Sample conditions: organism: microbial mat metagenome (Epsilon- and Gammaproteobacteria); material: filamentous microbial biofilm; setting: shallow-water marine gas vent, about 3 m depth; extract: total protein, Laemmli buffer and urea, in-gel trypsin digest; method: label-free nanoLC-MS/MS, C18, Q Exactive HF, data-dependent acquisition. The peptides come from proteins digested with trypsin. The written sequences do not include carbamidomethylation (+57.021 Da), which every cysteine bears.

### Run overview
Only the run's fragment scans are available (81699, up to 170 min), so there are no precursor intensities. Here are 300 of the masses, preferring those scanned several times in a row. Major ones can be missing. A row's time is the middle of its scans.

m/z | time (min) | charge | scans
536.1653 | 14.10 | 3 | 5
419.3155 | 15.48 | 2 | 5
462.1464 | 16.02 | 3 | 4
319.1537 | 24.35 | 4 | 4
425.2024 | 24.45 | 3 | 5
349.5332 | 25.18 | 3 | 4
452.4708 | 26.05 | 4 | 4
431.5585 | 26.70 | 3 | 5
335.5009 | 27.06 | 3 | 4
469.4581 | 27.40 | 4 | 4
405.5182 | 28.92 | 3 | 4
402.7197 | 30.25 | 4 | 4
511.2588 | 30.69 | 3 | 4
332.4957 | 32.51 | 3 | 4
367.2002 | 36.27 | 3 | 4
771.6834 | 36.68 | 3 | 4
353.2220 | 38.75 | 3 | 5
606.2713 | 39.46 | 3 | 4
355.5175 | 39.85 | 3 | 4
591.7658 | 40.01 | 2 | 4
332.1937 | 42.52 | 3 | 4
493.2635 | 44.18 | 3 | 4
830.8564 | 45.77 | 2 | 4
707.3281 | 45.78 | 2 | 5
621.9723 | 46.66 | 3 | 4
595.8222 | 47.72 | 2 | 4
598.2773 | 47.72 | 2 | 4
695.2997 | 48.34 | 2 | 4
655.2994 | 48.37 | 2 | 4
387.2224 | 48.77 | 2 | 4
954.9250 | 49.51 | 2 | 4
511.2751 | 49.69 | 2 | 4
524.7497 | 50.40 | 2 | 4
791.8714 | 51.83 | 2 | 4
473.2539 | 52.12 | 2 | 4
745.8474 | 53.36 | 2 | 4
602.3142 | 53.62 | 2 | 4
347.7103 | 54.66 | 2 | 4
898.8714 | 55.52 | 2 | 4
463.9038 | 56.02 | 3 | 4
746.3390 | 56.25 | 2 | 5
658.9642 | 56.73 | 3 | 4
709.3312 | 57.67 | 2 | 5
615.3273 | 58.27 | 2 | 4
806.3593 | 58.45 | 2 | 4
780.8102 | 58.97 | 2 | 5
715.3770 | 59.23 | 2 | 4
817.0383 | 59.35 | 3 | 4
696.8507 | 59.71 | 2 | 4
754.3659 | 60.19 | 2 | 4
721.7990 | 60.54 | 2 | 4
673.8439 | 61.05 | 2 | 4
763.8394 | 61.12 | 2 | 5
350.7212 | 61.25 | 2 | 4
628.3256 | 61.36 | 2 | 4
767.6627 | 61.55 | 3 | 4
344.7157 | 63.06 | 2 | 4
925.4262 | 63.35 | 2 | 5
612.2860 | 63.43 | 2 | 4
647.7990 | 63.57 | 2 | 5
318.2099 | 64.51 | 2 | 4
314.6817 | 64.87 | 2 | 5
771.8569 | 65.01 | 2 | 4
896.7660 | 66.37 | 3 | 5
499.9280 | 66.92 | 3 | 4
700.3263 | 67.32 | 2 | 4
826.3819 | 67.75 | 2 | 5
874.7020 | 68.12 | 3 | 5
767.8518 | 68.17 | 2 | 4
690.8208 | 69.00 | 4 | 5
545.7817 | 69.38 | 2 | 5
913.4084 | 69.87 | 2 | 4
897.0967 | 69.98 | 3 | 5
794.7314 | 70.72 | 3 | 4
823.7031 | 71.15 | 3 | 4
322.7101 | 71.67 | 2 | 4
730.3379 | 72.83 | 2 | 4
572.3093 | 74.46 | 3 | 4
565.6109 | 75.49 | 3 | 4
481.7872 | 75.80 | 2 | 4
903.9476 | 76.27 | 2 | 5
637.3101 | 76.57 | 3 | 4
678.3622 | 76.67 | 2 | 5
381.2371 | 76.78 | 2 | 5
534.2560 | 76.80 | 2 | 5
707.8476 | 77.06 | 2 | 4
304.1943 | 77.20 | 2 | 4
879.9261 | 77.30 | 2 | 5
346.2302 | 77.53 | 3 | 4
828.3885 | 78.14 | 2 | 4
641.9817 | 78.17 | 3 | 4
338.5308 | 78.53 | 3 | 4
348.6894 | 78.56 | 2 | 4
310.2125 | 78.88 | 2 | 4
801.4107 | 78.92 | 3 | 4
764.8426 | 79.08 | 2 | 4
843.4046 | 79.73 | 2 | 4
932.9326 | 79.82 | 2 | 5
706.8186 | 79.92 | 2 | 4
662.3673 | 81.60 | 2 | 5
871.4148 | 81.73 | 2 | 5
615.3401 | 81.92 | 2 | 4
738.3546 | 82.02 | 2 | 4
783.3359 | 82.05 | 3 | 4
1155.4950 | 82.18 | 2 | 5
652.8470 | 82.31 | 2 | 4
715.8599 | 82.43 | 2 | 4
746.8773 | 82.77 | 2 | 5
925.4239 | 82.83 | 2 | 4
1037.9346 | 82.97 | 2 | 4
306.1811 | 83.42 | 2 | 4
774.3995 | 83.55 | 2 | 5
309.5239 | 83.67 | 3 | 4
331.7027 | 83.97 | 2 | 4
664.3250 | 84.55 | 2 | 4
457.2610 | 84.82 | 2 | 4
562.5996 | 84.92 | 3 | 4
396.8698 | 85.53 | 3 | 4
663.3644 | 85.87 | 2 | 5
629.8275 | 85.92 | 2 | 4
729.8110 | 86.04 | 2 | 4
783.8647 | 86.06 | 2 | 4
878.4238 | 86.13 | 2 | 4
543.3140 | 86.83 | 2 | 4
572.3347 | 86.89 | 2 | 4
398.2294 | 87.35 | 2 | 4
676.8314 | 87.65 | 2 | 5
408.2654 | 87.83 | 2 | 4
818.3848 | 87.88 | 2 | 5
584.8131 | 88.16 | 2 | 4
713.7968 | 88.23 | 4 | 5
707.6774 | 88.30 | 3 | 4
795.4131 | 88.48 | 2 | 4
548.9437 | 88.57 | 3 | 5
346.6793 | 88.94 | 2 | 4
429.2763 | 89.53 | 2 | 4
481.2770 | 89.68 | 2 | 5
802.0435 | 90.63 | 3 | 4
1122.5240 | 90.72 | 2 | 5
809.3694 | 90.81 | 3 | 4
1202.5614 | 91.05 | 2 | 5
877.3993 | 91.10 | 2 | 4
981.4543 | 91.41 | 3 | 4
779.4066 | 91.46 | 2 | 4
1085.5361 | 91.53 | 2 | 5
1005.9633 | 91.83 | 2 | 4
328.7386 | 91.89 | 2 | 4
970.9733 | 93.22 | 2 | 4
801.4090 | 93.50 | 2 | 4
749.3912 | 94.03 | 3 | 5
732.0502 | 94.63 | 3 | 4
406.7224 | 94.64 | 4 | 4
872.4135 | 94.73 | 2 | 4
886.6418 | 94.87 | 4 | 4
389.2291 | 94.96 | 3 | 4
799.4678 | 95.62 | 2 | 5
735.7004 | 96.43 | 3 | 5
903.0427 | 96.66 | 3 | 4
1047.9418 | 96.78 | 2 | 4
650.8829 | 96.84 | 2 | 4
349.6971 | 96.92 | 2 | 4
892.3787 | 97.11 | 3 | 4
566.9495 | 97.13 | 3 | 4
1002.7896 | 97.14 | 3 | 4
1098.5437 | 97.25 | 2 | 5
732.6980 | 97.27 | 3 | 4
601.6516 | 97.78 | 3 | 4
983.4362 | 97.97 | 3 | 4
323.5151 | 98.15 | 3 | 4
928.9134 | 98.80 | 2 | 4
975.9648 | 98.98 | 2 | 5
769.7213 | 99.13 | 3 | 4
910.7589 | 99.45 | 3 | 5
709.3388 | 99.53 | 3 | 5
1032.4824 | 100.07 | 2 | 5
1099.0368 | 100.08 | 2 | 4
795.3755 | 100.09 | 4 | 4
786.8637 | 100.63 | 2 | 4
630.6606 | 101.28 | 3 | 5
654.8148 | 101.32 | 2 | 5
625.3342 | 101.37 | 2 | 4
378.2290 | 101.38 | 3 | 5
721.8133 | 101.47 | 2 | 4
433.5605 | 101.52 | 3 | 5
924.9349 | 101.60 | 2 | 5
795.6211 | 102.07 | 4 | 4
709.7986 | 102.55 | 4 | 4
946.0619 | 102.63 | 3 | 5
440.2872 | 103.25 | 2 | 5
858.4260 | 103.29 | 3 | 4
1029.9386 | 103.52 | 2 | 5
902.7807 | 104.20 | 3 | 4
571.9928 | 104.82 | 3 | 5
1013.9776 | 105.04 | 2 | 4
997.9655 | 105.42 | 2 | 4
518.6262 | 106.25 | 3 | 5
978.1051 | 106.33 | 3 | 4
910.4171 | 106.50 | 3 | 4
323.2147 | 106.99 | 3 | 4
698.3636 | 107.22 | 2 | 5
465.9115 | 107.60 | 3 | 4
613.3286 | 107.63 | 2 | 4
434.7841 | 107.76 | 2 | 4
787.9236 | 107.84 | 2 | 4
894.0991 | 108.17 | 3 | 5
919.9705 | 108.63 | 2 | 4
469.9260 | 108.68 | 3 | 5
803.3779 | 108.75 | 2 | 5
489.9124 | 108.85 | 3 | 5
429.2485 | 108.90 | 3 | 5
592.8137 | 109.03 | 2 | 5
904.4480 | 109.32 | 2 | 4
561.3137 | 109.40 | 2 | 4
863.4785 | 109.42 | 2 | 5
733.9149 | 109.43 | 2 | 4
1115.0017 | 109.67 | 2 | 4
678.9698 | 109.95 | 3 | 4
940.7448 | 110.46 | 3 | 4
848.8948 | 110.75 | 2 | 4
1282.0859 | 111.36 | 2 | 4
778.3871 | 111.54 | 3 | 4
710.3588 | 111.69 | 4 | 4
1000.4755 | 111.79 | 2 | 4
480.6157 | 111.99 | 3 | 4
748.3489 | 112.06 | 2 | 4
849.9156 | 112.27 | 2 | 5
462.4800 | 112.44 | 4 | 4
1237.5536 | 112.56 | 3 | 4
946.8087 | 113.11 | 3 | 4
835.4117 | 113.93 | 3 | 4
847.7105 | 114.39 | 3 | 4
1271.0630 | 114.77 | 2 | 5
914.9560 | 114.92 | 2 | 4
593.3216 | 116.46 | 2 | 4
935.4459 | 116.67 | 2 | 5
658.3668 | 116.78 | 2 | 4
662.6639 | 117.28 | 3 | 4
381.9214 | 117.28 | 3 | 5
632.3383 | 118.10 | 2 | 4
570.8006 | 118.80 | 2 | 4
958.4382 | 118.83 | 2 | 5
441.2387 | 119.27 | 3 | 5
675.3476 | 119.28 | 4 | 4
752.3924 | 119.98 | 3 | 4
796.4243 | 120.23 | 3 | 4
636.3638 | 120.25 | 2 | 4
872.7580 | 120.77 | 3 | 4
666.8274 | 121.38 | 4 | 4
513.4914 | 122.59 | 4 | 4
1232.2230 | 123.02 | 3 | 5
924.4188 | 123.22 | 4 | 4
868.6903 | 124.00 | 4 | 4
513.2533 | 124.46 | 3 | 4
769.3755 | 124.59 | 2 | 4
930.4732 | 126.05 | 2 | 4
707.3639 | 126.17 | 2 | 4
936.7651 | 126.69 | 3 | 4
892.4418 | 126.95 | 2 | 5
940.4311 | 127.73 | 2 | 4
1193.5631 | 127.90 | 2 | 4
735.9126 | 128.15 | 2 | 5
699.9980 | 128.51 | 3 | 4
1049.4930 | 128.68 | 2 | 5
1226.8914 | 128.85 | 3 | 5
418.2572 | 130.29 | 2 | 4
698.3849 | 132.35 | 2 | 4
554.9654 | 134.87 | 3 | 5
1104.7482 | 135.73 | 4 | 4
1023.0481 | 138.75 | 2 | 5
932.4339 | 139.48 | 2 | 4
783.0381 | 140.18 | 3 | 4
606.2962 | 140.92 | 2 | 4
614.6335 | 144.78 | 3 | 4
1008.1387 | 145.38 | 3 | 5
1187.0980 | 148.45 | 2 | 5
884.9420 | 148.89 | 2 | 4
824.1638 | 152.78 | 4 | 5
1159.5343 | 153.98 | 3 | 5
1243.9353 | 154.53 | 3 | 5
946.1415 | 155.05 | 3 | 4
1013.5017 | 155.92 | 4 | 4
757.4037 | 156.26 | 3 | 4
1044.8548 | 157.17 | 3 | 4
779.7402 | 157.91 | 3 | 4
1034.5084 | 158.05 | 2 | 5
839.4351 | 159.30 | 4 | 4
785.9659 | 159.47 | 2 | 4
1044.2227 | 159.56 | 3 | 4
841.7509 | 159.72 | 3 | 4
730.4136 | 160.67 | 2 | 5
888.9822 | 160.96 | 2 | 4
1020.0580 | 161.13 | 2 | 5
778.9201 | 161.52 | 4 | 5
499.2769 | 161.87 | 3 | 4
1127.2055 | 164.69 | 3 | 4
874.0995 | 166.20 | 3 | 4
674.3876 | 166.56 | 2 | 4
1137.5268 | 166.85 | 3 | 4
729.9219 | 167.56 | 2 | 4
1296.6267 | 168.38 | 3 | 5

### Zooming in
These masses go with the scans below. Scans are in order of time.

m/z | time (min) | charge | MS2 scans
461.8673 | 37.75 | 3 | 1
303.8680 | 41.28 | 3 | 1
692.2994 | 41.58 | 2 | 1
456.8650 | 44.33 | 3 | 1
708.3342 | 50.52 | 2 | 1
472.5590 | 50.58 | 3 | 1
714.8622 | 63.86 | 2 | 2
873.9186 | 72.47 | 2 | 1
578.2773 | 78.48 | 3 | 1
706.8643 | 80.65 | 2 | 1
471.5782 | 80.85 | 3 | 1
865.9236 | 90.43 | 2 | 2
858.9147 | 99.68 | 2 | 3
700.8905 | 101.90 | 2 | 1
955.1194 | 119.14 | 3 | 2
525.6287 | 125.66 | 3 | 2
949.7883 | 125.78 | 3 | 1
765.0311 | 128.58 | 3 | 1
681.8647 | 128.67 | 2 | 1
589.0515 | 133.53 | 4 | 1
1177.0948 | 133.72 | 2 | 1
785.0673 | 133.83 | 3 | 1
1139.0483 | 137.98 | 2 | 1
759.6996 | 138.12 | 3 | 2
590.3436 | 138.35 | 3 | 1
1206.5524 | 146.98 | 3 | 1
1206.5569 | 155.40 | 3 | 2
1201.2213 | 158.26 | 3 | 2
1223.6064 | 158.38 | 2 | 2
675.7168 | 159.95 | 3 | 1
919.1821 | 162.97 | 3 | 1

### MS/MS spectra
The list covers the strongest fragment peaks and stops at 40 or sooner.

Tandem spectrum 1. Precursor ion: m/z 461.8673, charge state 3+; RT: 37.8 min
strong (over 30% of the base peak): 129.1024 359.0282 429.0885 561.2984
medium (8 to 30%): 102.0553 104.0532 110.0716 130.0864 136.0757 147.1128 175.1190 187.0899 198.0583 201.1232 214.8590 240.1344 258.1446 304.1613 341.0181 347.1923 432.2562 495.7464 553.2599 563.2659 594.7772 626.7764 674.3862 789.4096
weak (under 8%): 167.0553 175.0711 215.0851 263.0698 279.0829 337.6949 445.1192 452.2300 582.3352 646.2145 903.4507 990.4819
Best candidate: MM(+15.99)DSNDLEKER
Reliability: highly likely
Runners-up: M(+15.99)MDSNDLEKER (less likely)
Ions assigned (top candidate): imm E at 102.0553 | imm M at 104.0532 | y1 at 175.1190 | b2-CH4SO at 215.0851 | b2 at 279.0829 | y2 at 304.1613 | y5++ at 337.6949 | y3 at 432.2562 | y7++ at 452.2300 | y8++ at 495.7464 | y9++ at 553.2599 | y4 at 561.2984 | y10-CH4SO++ at 594.7772 | y10++ at 626.7764 | b6-CH4SO at 646.2145 | y5 at 674.3862 | y6 at 789.4096 | y7 at 903.4507 | y8 at 990.4819

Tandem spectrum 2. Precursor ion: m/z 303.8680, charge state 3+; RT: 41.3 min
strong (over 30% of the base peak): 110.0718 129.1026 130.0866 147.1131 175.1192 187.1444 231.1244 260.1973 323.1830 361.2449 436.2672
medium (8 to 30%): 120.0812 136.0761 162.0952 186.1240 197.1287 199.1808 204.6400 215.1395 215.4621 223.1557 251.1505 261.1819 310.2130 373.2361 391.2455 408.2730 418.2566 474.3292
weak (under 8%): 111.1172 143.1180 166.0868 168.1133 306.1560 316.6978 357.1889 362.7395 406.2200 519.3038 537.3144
Best candidate: GKHIITLK
Reliability: almost certain
Ions assigned: imm H at 110.0718 | y1-H2O at 129.1026 | y1-NH3 at 130.0866 | y1 at 147.1131 | b3++ at 162.0952 | b2-H2O at 168.1133 | b2 at 186.1240 | int(IT-CO) at 187.1444 | int(IT-H2O) at 197.1287 | int(IT) at 215.1395 | int(HI-CO) at 223.1557 | int(HI) at 251.1505 | y2 at 260.1973 | b3-NH3 at 306.1560 | b6-H2O++ at 316.6978 | b3 at 323.1830 | y3 at 361.2449 | y6++ at 362.7395 | b7-H2O++ at 373.2361 | a4 at 408.2730 | b4-H2O at 418.2566 | b4 at 436.2672 | y4 at 474.3292

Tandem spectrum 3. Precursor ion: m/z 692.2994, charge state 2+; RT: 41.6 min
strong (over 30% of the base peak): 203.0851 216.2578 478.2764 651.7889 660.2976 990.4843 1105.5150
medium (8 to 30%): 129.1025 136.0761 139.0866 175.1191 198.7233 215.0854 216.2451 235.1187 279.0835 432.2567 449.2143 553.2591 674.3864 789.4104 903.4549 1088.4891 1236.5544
Same neutral mass as scan 1, in a different charge state, but 4 min later. A modification may sit on another residue here, which would move the fragments between the two sites. Recurring here: that scan's b2, y1, y3, y5, y6, y7, y8 and y9++.
Best candidate: M(+15.99)MDSNDLEKER
Reliability: more likely than not
Runners-up: MM(+15.99)DSNDLEKER (less likely)
Ions assigned (top candidate): y1 at 175.1191 | b2-CH4SO at 215.0854 | b2 at 279.0835 | y3 at 432.2567 | y9++ at 553.2591 | parent-CH4SO++ at 660.2976 | y5 at 674.3864 | y6 at 789.4104 | y7 at 903.4549 | y8 at 990.4843 | y9-NH3 at 1088.4891 | y9 at 1105.5150 | y10 at 1236.5544

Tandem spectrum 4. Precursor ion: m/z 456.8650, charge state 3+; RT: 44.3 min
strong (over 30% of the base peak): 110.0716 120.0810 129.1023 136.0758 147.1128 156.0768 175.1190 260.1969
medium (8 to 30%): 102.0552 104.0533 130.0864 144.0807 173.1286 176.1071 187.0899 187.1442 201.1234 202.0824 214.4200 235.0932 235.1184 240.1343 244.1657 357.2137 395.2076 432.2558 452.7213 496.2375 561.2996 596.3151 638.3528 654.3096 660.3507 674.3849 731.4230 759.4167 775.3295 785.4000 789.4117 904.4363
Relative to scan 1, the neutral mass is about 15.01 Da lighter. Shared peaks include scan 1's y1, y3, y4, y5 and y6.
Best candidate: MMDSN(+0.98)DLEKER
Reliability: almost certain
Ions assigned: imm E at 102.0552 | imm M at 104.0533 | y1 at 175.1190 | a2 at 235.0932 | y6++ at 395.2076 | y3 at 432.2558 | y7++ at 452.7213 | y8++ at 496.2375 | y4 at 561.2996 | y5 at 674.3849 | y6 at 789.4117 | y7 at 904.4363

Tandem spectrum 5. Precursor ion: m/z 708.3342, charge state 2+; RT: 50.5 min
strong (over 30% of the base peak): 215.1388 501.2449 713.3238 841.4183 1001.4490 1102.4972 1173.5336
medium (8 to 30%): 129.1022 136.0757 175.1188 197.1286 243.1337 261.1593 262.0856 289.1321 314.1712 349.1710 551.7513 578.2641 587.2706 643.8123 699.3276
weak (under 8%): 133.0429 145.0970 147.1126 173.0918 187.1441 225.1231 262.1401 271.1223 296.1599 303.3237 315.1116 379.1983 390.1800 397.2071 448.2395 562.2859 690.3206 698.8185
Best candidate: EIATCKPDYYR
Reliability: almost certain
Ions assigned: imm C(cam) at 133.0429 | imm Y at 136.0757 | int(AT-CO) at 145.0970 | int(AT) at 173.0918 | y1 at 175.1188 | a2 at 215.1388 | b2-H2O at 225.1231 | b2 at 243.1337 | int(TC) at 262.0856 | int(CK) at 289.1321 | b3-H2O at 296.1599 | b3 at 314.1712 | int(TCK) at 390.1800 | b4-H2O at 397.2071 | y3 at 501.2449 | y8++ at 551.7513 | y9-H2O++ at 578.2641 | y9++ at 587.2706 | y10++ at 643.8123 | parent-H2O++ at 699.3276 | y5 at 713.3238 | y6 at 841.4183 | y7 at 1001.4490 | y8 at 1102.4972 | y9 at 1173.5336

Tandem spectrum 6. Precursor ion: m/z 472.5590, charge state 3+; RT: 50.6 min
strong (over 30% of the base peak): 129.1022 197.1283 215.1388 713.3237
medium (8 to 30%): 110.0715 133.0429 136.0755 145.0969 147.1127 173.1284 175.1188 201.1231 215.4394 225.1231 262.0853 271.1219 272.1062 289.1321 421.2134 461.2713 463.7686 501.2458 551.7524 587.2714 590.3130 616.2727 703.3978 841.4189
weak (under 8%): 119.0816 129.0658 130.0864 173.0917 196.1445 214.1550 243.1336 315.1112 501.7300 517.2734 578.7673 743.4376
The same neutral mass as scan 5, at another charge and at about the same time. Recurring here: scan 5's b2, y1, y3, y5, y6, y8++ and y9++.
Best candidate: EIATCKPDYYR
Reliability: almost certain
Ions assigned: imm C(cam) at 133.0429 | imm Y at 136.0755 | int(AT-CO) at 145.0969 | int(AT) at 173.0917 | y1 at 175.1188 | a2 at 215.1388 | b2-H2O at 225.1231 | b2 at 243.1336 | int(TC) at 262.0853 | int(CK) at 289.1321 | y6++ at 421.2134 | y3 at 501.2458 | y8++ at 551.7524 | y9++ at 587.2714 | y4 at 616.2727 | y5 at 713.3237 | y6 at 841.4189

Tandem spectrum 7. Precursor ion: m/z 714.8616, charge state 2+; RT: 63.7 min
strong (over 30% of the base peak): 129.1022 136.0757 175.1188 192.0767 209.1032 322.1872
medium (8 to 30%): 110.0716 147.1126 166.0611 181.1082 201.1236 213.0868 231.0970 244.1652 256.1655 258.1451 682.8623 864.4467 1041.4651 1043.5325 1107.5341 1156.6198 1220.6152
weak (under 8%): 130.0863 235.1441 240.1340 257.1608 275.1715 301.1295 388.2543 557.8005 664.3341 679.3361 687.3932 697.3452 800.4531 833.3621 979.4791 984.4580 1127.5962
Best candidate: AHLQDSLM(+15.99)EIQK
Reliability: almost certain
Ions assigned: imm H at 110.0716 | y1-H2O at 129.1022 | y1-NH3 at 130.0863 | y1 at 147.1126 | a2 at 181.1082 | int(SL) at 201.1236 | b2 at 209.1032 | y2-H2O at 257.1608 | y2-NH3 at 258.1451 | y2 at 275.1715 | b3 at 322.1872 | y3 at 388.2543 | y5 at 664.3341 | y11++ at 679.3361 | parent-CH4SO++ at 682.8623 | y7-CH4SO at 800.4531 | y7 at 864.4467 | y8 at 979.4791 | b9 at 1041.4651 | y9-CH4SO at 1043.5325 | y9 at 1107.5341 | y10-CH4SO at 1156.6198 | y10 at 1220.6152

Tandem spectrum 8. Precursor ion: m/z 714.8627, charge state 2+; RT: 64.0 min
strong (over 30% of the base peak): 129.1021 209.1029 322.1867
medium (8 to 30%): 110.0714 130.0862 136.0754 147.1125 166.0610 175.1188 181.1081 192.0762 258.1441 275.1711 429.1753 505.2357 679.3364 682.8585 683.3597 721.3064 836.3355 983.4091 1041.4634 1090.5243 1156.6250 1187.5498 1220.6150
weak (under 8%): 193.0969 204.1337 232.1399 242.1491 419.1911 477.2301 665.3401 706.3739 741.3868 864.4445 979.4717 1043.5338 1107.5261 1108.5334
Same precursor as scan 7 and at about the same time. Recurring here: scan 7's b9, y1, y2, y7, y8, y9, y10 and y11++.
Best candidate: AHLQDSLM(+15.99)EIQK
Reliability: almost certain
Ions assigned: imm H at 110.0714 | y1-H2O at 129.1021 | y1-NH3 at 130.0862 | y1 at 147.1125 | a2 at 181.1081 | b2 at 209.1029 | int(LQ) at 242.1491 | y2-NH3 at 258.1441 | y2 at 275.1711 | b3 at 322.1867 | y11++ at 679.3364 | parent-CH4SO++ at 682.8585 | parent-CH4SO++ 13C at 683.3597 | y7 at 864.4445 | y8 at 979.4717 | b9 at 1041.4634 | y9-CH4SO at 1043.5338 | y9 at 1107.5261 | y9 13C at 1108.5334 | y10 at 1220.6150

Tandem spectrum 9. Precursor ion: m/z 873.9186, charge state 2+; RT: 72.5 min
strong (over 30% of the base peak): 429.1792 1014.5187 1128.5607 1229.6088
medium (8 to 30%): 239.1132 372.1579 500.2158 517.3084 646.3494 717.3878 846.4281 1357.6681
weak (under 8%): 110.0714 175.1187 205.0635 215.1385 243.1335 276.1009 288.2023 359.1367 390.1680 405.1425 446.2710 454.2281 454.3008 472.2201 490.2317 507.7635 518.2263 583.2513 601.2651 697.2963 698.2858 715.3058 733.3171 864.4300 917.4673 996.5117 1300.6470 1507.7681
Best candidate: unidentified

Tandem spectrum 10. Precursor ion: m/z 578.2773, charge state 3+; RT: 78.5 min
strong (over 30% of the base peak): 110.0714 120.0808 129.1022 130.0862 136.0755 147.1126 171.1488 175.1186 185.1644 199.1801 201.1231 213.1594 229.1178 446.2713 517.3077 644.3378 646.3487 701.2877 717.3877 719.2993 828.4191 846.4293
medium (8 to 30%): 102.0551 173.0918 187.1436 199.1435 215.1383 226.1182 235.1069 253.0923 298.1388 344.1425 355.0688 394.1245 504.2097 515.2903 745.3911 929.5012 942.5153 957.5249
Best candidate: DLM(+15.99)GATNPAEAEAGTIR
Reliability: almost certain
Ions assigned: imm E at 102.0551 | y1 at 175.1186 | a2 at 201.1231 | b2 at 229.1178 | int(PAE) at 298.1388 | y4 at 446.2713 | b5 at 504.2097 | y5 at 517.3077 | y6 at 646.3487 | b7-H2O at 701.2877 | y7 at 717.3877 | b7 at 719.2993 | y8-H2O at 828.4191 | y8 at 846.4293

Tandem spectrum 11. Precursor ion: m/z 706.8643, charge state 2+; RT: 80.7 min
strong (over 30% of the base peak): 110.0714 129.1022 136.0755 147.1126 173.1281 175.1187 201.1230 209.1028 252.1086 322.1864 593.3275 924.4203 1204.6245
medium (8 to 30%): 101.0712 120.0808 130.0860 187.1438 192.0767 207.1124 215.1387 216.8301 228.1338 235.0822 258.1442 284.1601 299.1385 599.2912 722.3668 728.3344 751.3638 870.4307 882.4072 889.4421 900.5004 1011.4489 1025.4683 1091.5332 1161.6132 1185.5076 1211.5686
Relative to scan 7, this peptide measures about 15.99 Da lighter. The peaks in common include scan 7's b2, b3 and y1. Shifted by that mass: scan 7's b9 to 1025.4683, y9 to 1091.5332, y10 to 1204.6245.
Best candidate: AHLQDSLMEIQK
Reliability: highly likely
Ions assigned: imm Q at 101.0712 | imm H at 110.0714 | y1-H2O at 129.1022 | y1-NH3 at 130.0860 | y1 at 147.1126 | b2 at 209.1028 | y2-NH3 at 258.1442 | b3 at 322.1864 | b9 at 1025.4683 | y9 at 1091.5332 | y10 at 1204.6245

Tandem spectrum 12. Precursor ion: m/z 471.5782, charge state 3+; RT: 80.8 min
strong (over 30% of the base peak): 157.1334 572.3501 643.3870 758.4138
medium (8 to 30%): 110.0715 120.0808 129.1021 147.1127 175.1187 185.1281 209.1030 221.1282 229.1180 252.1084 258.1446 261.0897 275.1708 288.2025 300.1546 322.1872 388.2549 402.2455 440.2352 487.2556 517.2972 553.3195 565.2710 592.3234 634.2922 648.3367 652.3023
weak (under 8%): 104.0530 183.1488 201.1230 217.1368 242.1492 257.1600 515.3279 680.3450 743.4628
Same neutral mass as scan 11, in a different charge state and at about the same time. Shared peaks include scan 11's b2, b3 and y1.
Best candidate: AHLQDSLMEIQK
Reliability: almost certain
Ions assigned: imm M at 104.0530 | imm H at 110.0715 | y1-H2O at 129.1021 | y1 at 147.1127 | b2 at 209.1030 | y2-H2O at 257.1600 | y2-NH3 at 258.1446 | y2 at 275.1708 | b3 at 322.1872 | y3 at 388.2549 | int(LMEI) at 487.2556 | y4 at 517.2972 | b5 at 565.2710 | b6-H2O at 634.2922 | y5 at 648.3367 | b6 at 652.3023

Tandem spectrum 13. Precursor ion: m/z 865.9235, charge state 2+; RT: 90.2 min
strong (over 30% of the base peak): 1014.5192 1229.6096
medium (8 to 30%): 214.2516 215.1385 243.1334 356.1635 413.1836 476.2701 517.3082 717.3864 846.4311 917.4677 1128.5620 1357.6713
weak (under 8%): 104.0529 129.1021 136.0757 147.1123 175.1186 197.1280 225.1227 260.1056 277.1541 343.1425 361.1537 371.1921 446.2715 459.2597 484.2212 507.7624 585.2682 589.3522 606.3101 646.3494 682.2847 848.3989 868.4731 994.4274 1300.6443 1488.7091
Best candidate: unknown

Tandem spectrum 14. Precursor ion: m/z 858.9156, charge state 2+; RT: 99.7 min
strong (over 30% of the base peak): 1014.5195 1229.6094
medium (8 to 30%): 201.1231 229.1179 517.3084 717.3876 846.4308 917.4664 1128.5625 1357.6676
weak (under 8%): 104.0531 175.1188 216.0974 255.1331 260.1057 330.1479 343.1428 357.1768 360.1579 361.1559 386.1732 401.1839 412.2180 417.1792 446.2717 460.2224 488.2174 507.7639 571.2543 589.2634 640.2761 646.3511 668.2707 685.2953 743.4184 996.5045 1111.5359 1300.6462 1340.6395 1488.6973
Relative to scan 10, this peptide measures about 15.99 Da lighter. Recurring here: scan 10's b2, y1, y4, y5, y6, y7 and y8. Shifted by that mass: that scan's b5 to 488.2174.
Best candidate: DLMGATNPAEAEAGTIR
Reliability: almost certain
Ions assigned: imm M at 104.0531 | y1 at 175.1188 | a2 at 201.1231 | int(TN) at 216.0974 | b2 at 229.1179 | int(MGA) at 260.1057 | b3 at 360.1579 | int(MGAT) at 361.1559 | b4 at 417.1792 | y4 at 446.2717 | a5 at 460.2224 | b5 at 488.2174 | y10++ at 507.7639 | y5 at 517.3084 | b6-H2O at 571.2543 | b6 at 589.2634 | y6 at 646.3511 | b7-H2O at 685.2953 | y7 at 717.3876 | y8 at 846.4308 | y9 at 917.4664 | y10-H2O at 996.5045 | y10 at 1014.5195 | y11-NH3 at 1111.5359 | y11 at 1128.5625 | y12 at 1229.6094 | y13 at 1300.6462 | y14-NH3 at 1340.6395 | y14 at 1357.6676 | y15 at 1488.6973

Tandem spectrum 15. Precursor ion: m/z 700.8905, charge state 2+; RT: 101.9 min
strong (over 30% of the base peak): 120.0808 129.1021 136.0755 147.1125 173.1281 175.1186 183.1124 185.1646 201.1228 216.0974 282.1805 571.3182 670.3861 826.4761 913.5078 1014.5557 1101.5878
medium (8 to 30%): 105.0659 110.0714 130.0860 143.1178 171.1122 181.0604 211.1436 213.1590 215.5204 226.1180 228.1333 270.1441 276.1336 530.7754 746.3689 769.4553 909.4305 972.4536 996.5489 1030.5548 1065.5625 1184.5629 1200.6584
Best candidate: VTVSTSGVVPALDR
Reliability: almost certain
Ions assigned: a2 at 173.1281 | y1 at 175.1186 | b2-H2O at 183.1124 | b2 at 201.1228 | b3-H2O at 282.1805 | y5 at 571.3182 | y6 at 670.3861 | y7 at 769.4553 | y8 at 826.4761 | y9 at 913.5078 | y10-H2O at 996.5489 | y10 at 1014.5557 | y11 at 1101.5878 | y12 at 1200.6584

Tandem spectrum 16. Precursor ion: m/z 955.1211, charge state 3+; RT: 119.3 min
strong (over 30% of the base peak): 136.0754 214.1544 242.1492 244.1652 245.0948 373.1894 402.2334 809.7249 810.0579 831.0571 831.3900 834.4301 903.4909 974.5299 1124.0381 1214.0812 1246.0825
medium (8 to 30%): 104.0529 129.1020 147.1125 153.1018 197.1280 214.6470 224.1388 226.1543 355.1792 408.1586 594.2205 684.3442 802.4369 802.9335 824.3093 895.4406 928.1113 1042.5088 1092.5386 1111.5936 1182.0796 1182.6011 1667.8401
Best candidate: QLMPM(+15.99)YGETEPQLM(+15.99)AHAPQYISAPK
Reliability: highly likely
Ions assigned: imm M at 104.0529 | y1-H2O at 129.1020 | imm Y at 136.0754 | y1 at 147.1125 | a2 at 214.1544 | b2-H2O at 224.1388 | y2-H2O at 226.1543 | b2 at 242.1492 | y2 at 244.1652 | int(PM(+15.99)) at 245.0948 | b3-H2O at 355.1792 | b3 at 373.1894 | y4 at 402.2334 | int(PM(+15.99)Y) at 408.1586 | int(PM(+15.99)YGE) at 594.2205 | y22+++ at 831.0571 | y22+++ 13C at 831.3900 | y15++ at 834.4301 | y8 at 903.4909 | y9 at 974.5299 | y19++ at 1042.5088 | y10 at 1111.5936 | y20++ at 1124.0381 | y22-CH4SO++ at 1214.0812 | y22++ at 1246.0825 | y15 at 1667.8401

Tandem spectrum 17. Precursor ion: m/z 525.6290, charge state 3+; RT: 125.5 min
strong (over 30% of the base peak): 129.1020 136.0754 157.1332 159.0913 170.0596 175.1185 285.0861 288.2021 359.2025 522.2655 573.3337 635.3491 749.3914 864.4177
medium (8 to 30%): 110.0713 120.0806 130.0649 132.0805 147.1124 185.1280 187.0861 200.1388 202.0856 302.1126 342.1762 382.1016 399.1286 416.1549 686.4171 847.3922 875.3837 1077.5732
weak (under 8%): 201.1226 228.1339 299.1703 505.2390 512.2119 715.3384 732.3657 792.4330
Best candidate: ALNAKPMYLGLDLR
Reliability: almost certain
Ions assigned: imm Y at 136.0754 | a2 at 157.1332 | y1 at 175.1185 | b2 at 185.1280 | y2 at 288.2021 | b3 at 299.1703 | y5 at 573.3337 | y6 at 686.4171 | y9 at 1077.5732

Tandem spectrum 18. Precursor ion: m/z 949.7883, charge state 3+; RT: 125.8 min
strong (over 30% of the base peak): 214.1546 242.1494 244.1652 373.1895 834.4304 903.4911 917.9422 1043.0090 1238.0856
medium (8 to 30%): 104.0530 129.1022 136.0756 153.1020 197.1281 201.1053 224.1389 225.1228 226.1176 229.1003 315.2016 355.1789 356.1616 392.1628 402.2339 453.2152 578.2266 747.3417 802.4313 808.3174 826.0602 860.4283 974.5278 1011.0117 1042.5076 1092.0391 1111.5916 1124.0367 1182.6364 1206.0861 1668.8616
Compared with scan 16, this peptide measures about 16.00 Da lighter. Recurring here: that scan's y2, y4, y8, y9, y10, y15++, y19++ and y20++. Shifted by that mass, divided by the ion's charge: that scan's y22++ to 1238.0856.
Best candidate: QLMPMYGETEPQLM(+15.99)AHAPQYISAPK
Reliability: almost certain
Ions assigned: imm M at 104.0530 | y1-H2O at 129.1022 | imm Y at 136.0756 | int(MP-CO) at 201.1053 | a2 at 214.1546 | b2-H2O at 224.1389 | b2-NH3 at 225.1228 | int(PQ) at 226.1176 | int(MP) at 229.1003 | b2 at 242.1494 | y2 at 244.1652 | y3 at 315.2016 | b3-H2O at 355.1789 | b3-NH3 at 356.1616 | b3 at 373.1895 | int(PMY) at 392.1628 | y4 at 402.2339 | b4-NH3 at 453.2152 | int(PMYGE) at 578.2266 | y15-CH4SO++ at 802.4313 | y15++ at 834.4304 | y8 at 903.4911 | y9 at 974.5278 | y19++ at 1042.5076 | y19++ 13C at 1043.0090 | y20-CH4SO++ at 1092.0391 | y10 at 1111.5916 | y20++ at 1124.0367 | y22-CH4SO++ at 1206.0861 | y22++ at 1238.0856

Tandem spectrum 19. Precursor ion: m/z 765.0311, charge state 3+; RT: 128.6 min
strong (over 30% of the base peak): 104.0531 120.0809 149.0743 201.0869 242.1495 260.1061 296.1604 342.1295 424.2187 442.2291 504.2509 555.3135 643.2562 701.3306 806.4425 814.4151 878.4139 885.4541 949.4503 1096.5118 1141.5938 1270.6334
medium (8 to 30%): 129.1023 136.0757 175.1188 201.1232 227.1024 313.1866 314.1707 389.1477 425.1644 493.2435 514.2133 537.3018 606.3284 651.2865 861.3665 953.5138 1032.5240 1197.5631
Best candidate: EALQIPEDTAEFAINM(+15.99)SNQR
Reliability: almost certain
Ions assigned: imm M at 104.0531 | imm F at 120.0809 | y1 at 175.1188 | b2 at 201.0869 | int(PE) at 227.1024 | int(LQ) at 242.1495 | b3-H2O at 296.1604 | int(ALQ) at 313.1866 | b3 at 314.1707 | int(PED) at 342.1295 | b4-H2O at 424.2187 | b4 at 442.2291 | y4 at 504.2509 | int(PEDTA) at 514.2133 | b5-H2O at 537.3018 | b5 at 555.3135 | int(PEDTAE) at 643.2562 | y5 at 651.2865 | y6-CH4SO at 701.3306 | y7-CH4SO at 814.4151 | y15-NH3++ at 861.3665 | y7 at 878.4139 | y8-CH4SO at 885.4541 | y8 at 949.4503 | y9-CH4SO at 1032.5240 | y9 at 1096.5118 | b11 at 1197.5631

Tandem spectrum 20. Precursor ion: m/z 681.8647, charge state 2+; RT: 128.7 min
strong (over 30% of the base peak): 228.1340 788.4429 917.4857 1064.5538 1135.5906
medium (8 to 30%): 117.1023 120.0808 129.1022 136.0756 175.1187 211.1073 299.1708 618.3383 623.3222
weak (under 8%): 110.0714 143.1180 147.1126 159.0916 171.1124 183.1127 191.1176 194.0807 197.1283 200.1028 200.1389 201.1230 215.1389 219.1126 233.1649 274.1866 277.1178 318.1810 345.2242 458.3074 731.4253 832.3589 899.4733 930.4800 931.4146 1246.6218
Best candidate: VQAFEGVCIALR
Reliability: highly likely
Ions assigned: imm F at 120.0808 | y1 at 175.1187 | int(AF-CO) at 191.1176 | int(QA) at 200.1028 | a2 at 200.1389 | b2-NH3 at 211.1073 | int(AF) at 219.1126 | b2 at 228.1340 | int(FE) at 277.1178 | b3 at 299.1708 | y11-H2O++ at 623.3222 | y6 at 731.4253 | y7 at 788.4429 | y8-H2O at 899.4733 | y8 at 917.4857 | y9 at 1064.5538 | y10 at 1135.5906 | y11-NH3 at 1246.6218

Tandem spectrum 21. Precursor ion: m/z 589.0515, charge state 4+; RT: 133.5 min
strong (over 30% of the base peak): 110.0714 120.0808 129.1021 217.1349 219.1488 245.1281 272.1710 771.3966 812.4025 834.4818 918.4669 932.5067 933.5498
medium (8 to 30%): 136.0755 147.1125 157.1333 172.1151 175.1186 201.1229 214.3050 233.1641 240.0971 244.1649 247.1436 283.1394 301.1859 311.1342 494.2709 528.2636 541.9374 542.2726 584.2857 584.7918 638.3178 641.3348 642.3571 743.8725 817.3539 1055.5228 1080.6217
Best candidate: QGAALAFAHGFNIHFEQIT(+27.99)PR
Reliability: about even
Ions assigned: imm H at 110.0714 | imm F at 120.0808 | y1 at 175.1186 | b3-NH3 at 240.0971 | y2 at 272.1710 | b4-NH3 at 311.1342 | b6-H2O at 494.2709 | y8++ at 528.2636 | y13+++ at 541.9374 | y13+++ 13C at 542.2726 | b12-H2O++ at 584.2857 | parent-NH3++++ at 584.7918 | y16+++ at 638.3178 | b7-H2O at 641.3348 | y5 at 642.3571 | y12++ at 743.8725 | y6 at 771.3966 | y13++ at 812.4025 | y7 at 918.4669 | y8 at 1055.5228

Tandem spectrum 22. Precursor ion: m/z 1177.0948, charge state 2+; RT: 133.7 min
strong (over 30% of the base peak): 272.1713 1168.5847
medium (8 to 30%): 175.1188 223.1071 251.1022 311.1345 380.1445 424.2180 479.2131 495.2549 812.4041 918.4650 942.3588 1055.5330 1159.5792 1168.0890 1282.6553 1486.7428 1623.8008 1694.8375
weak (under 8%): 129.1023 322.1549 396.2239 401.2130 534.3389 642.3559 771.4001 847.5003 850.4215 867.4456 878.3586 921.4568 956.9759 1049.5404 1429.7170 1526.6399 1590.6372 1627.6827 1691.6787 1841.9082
Best candidate: QGAALAFAHGFNIHFEQIT(+27.99)PR
Reliability: highly likely
Ions assigned: y1 at 175.1188 | y2 at 272.1713 | b4-NH3 at 311.1345 | y3 at 401.2130 | b5-NH3 at 424.2180 | b6-NH3 at 495.2549 | y5 at 642.3559 | y6 at 771.4001 | y13++ at 812.4041 | b9-NH3 at 850.4215 | b9 at 867.4456 | y7 at 918.4650 | y15++ at 921.4568 | y16++ at 956.9759 | y8 at 1055.5330 | parent-H2O++ at 1168.0890 | parent-NH3++ at 1168.5847 | y10 at 1282.6553 | y11 at 1429.7170 | y12 at 1486.7428 | y13 at 1623.8008 | y14 at 1694.8375 | y15 at 1841.9082

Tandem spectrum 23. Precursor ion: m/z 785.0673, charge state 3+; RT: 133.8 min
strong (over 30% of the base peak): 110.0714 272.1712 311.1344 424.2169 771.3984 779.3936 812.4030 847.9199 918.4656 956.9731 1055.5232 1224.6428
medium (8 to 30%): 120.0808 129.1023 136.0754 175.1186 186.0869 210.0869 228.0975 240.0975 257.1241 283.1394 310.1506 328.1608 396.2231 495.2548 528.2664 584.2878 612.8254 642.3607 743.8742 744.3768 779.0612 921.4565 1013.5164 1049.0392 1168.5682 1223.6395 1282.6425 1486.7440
Same neutral mass as scan 22, at another charge and at about the same time. Shared peaks include scan 22's y6, y7, y8, y10, y12, y13++, y15++ and y16++.
Best candidate: QGAALAFAHGFNIHFEQIT(+27.99)PR
Reliability: highly likely
Ions assigned: imm H at 110.0714 | imm F at 120.0808 | y1 at 175.1186 | b2 at 186.0869 | b3-NH3 at 240.0975 | b3 at 257.1241 | y2 at 272.1712 | b4-H2O at 310.1506 | b4-NH3 at 311.1344 | b4 at 328.1608 | b5-NH3 at 424.2169 | b6-NH3 at 495.2548 | y8++ at 528.2664 | b12-H2O++ at 584.2878 | y5 at 642.3607 | y12++ at 743.8742 | y12++ 13C at 744.3768 | y6 at 771.3984 | parent-H2O+++ at 779.0612 | parent-NH3+++ at 779.3936 | y13++ at 812.4030 | y14++ at 847.9199 | y7 at 918.4656 | y15++ at 921.4565 | y16++ at 956.9731 | y17++ at 1013.5164 | y18++ at 1049.0392 | y8 at 1055.5232 | y10 at 1282.6425 | y12 at 1486.7440

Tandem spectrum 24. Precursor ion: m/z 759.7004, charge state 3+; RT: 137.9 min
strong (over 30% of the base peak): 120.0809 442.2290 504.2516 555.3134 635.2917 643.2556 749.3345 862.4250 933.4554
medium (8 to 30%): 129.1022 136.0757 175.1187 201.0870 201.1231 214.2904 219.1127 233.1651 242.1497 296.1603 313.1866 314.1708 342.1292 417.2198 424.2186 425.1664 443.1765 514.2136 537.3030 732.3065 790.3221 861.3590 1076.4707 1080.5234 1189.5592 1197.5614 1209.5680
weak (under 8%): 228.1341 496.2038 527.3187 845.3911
Compared with scan 19, the neutral mass is about 15.99 Da lighter. Shared peaks include that scan's b2, b3, b4, b5, b11, y1 and y4. Shifted by that mass: scan 19's y5 to 635.2917, y7 to 862.4250, y8 to 933.4554, y9 to 1080.5234.
Best candidate: EALQIPEDTAEFAINMSNQR
Reliability: almost certain
Ions assigned: imm F at 120.0809 | y1 at 175.1187 | b2 at 201.0870 | int(FA) at 219.1127 | int(IN) at 228.1341 | int(LQ) at 242.1497 | b3-H2O at 296.1603 | int(ALQ) at 313.1866 | b3 at 314.1708 | int(PED) at 342.1292 | y3 at 417.2198 | b4-H2O at 424.2186 | b4 at 442.2290 | int(PEDT) at 443.1765 | y4 at 504.2516 | int(PEDTA) at 514.2136 | a5 at 527.3187 | b5-H2O at 537.3030 | b5 at 555.3134 | y5 at 635.2917 | int(PEDTAE) at 643.2556 | y6-NH3 at 732.3065 | y6 at 749.3345 | y7-NH3 at 845.3911 | y7 at 862.4250 | y8 at 933.4554 | y9 at 1080.5234 | b11 at 1197.5614 | y10 at 1209.5680

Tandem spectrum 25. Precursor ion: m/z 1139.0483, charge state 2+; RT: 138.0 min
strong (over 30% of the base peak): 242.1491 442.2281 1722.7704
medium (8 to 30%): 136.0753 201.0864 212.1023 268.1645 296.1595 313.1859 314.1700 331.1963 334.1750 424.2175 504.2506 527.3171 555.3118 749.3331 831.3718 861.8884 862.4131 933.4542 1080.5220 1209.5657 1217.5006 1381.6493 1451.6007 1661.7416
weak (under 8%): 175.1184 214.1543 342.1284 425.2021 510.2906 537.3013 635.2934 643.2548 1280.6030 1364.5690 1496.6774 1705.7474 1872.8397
Same neutral mass as scan 24, at another charge and at about the same time. The peaks in common include scan 24's y1, y4, y5, y6, y7, y8, y9 and y10.
Best candidate: EALQIPEDTAEFAINMSNQR
Reliability: almost certain
Ions assigned: y1 at 175.1184 | b2 at 201.0864 | int(LQ-CO) at 214.1543 | int(LQ) at 242.1491 | b3-H2O at 296.1595 | int(ALQ) at 313.1859 | b3 at 314.1700 | int(PED) at 342.1284 | b4-H2O at 424.2175 | b4-NH3 at 425.2021 | b4 at 442.2281 | y4 at 504.2506 | a5 at 527.3171 | b5-H2O at 537.3013 | b5 at 555.3118 | y5 at 635.2934 | int(PEDTAE) at 643.2548 | y6 at 749.3331 | y15++ at 861.8884 | y7 at 862.4131 | y8 at 933.4542 | y9 at 1080.5220 | y10 at 1209.5657 | y11 at 1280.6030 | y12 at 1381.6493 | y13 at 1496.6774 | y15-NH3 at 1705.7474 | y15 at 1722.7704

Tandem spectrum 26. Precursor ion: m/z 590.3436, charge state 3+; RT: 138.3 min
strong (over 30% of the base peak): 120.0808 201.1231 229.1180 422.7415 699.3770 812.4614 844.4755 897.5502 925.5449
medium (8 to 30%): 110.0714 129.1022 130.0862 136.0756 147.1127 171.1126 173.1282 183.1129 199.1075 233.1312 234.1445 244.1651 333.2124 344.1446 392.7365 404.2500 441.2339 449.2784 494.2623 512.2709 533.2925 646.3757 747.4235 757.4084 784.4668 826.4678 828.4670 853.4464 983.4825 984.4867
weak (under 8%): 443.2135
Best candidate: ISNIRDLLPTLEAVSK
Reliability: almost certain
Ions assigned: y1-H2O at 129.1022 | y1-NH3 at 130.0862 | y1 at 147.1127 | int(AV) at 171.1126 | a2 at 173.1282 | b2-H2O at 183.1129 | int(PT) at 199.1075 | b2 at 201.1231 | int(DL) at 229.1180 | y2 at 234.1445 | y3 at 333.2124 | y4 at 404.2500 | y8++ at 422.7415 | int(PTLE) at 441.2339 | int(PTLEA) at 512.2709 | y5 at 533.2925 | y6 at 646.3757 | b6 at 699.3770 | y7 at 747.4235 | a7 at 784.4668 | b7 at 812.4614 | y8-H2O at 826.4678 | y15++ at 828.4670 | y8 at 844.4755 | a8 at 897.5502 | b8 at 925.5449

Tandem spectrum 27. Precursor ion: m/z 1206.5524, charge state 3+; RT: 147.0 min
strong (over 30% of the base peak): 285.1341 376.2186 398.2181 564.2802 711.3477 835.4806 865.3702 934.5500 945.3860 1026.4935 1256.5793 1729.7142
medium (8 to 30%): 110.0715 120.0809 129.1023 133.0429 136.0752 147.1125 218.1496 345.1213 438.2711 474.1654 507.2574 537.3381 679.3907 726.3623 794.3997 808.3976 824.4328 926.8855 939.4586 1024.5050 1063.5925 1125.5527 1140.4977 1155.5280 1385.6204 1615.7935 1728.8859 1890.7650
Best candidate: no confident match

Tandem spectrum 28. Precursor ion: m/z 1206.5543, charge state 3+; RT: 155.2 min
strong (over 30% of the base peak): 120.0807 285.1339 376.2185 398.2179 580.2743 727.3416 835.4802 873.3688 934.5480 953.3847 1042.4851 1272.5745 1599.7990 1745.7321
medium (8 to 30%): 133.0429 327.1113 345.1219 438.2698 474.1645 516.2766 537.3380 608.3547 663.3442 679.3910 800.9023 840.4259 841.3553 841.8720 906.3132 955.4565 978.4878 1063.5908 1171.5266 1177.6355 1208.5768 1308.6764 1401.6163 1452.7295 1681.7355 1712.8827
Best candidate: unknown

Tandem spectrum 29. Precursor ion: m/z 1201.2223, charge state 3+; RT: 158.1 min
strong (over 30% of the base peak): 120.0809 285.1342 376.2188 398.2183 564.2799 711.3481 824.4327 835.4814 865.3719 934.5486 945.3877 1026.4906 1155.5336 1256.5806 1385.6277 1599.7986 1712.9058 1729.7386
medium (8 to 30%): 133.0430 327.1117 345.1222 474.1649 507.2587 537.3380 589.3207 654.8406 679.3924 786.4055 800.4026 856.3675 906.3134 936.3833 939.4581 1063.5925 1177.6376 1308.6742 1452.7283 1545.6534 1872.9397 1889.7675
Best candidate: unassigned

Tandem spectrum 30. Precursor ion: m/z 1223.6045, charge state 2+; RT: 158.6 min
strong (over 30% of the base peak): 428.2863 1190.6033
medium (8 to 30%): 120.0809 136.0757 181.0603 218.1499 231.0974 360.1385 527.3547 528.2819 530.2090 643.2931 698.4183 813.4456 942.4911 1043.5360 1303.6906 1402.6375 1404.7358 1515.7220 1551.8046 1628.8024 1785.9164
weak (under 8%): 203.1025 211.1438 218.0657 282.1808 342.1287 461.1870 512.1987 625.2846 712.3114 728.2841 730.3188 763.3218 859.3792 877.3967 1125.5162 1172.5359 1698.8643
Best candidate: no confident match

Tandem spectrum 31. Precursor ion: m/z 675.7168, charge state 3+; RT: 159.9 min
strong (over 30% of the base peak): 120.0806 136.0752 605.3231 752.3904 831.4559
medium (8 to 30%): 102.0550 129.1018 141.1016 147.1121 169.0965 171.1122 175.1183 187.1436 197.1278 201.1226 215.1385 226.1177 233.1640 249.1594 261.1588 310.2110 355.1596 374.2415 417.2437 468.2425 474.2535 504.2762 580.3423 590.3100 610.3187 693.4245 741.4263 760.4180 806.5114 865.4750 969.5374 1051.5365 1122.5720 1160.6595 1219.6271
Best candidate: LGVNPVLLPAGEIFTSLER
Reliability: highly likely
Ions assigned: imm E at 102.0550 | imm F at 120.0806 | int(PA-CO) at 141.1016 | int(PA) at 169.0965 | b2 at 171.1122 | y1 at 175.1183 | int(PV) at 197.1278 | int(SL) at 201.1226 | int(PAG) at 226.1177 | int(IF-CO) at 233.1640 | int(IF) at 261.1588 | int(PVL) at 310.2110 | int(PAGE) at 355.1596 | y3 at 417.2437 | int(PAGEI) at 468.2425 | y4 at 504.2762 | b6 at 580.3423 | y5 at 605.3231 | y11++ at 610.3187 | b7 at 693.4245 | y6 at 752.3904 | b8 at 806.5114 | y7 at 865.4750 | y9 at 1051.5365 | y10 at 1122.5720 | b12 at 1160.6595 | y11 at 1219.6271

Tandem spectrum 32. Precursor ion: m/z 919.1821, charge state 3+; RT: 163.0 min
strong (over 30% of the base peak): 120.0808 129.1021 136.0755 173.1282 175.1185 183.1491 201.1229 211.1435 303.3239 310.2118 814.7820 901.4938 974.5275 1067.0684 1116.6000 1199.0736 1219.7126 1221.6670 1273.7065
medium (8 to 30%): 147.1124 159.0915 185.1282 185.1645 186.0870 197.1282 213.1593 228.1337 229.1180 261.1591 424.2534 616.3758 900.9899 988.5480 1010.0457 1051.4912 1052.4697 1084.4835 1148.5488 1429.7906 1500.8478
Best candidate: SLLPIVNAFTQAAGVSVVEKDISLAGR
Reliability: almost certain
Ions assigned: imm F at 120.0808 | a2 at 173.1282 | y1 at 175.1185 | int(LP-CO) at 183.1491 | int(LA) at 185.1282 | int(IV-CO) at 185.1645 | int(NA) at 186.0870 | b2 at 201.1229 | int(LP) at 211.1435 | int(IV) at 213.1593 | int(AGV) at 228.1337 | int(VE) at 229.1180 | int(PIV) at 310.2118 | int(PIVN) at 424.2534 | y6 at 616.3758 | y24+++ at 814.7820 | y18++ at 900.9899 | y18++ 13C at 901.4938 | y19++ at 974.5275 | y9 at 988.5480 | y20++ at 1010.0457 | y21++ at 1067.0684 | y22++ at 1116.6000 | y24++ at 1221.6670 | y12 at 1273.7065 | y14 at 1429.7906 | y15 at 1500.8478

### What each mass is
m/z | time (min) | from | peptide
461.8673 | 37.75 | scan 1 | MM(+15.99)DSNDLEKER (site uncertain)
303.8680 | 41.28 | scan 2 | GKHIITLK
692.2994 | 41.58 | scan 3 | M(+15.99)MDSNDLEKER (site uncertain)
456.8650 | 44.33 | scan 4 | MMDSN(+0.98)DLEKER
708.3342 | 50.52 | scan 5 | EIATCKPDYYR
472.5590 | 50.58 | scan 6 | EIATCKPDYYR
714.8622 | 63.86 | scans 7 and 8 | AHLQDSLM(+15.99)EIQK
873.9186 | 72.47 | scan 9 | unknown
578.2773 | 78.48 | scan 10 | DLM(+15.99)GATNPAEAEAGTIR
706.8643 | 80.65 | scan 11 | AHLQDSLMEIQK
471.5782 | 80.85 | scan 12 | AHLQDSLMEIQK
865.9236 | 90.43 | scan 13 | unknown
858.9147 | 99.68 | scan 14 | DLMGATNPAEAEAGTIR
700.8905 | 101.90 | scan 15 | VTVSTSGVVPALDR
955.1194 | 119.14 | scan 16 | QLMPM(+15.99)YGETEPQLM(+15.99)AHAPQYISAPK
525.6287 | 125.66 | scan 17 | ALNAKPMYLGLDLR
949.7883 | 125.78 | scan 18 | QLMPMYGETEPQLM(+15.99)AHAPQYISAPK
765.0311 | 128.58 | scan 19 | EALQIPEDTAEFAINM(+15.99)SNQR
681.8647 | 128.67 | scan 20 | VQAFEGVCIALR
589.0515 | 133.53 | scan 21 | QGAALAFAHGFNIHFEQIT(+27.99)PR (only a guess)
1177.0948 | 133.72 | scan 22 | QGAALAFAHGFNIHFEQIT(+27.99)PR
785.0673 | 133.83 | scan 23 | QGAALAFAHGFNIHFEQIT(+27.99)PR
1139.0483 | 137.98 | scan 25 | EALQIPEDTAEFAINMSNQR
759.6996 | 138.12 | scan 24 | EALQIPEDTAEFAINMSNQR
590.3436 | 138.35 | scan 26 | ISNIRDLLPTLEAVSK
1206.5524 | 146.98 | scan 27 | unknown
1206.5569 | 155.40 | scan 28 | unknown
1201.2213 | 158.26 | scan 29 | unknown
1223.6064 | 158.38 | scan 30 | unknown
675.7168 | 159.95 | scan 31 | LGVNPVLLPAGEIFTSLER
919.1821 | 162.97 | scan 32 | SLLPIVNAFTQAAGVSVVEKDISLAGR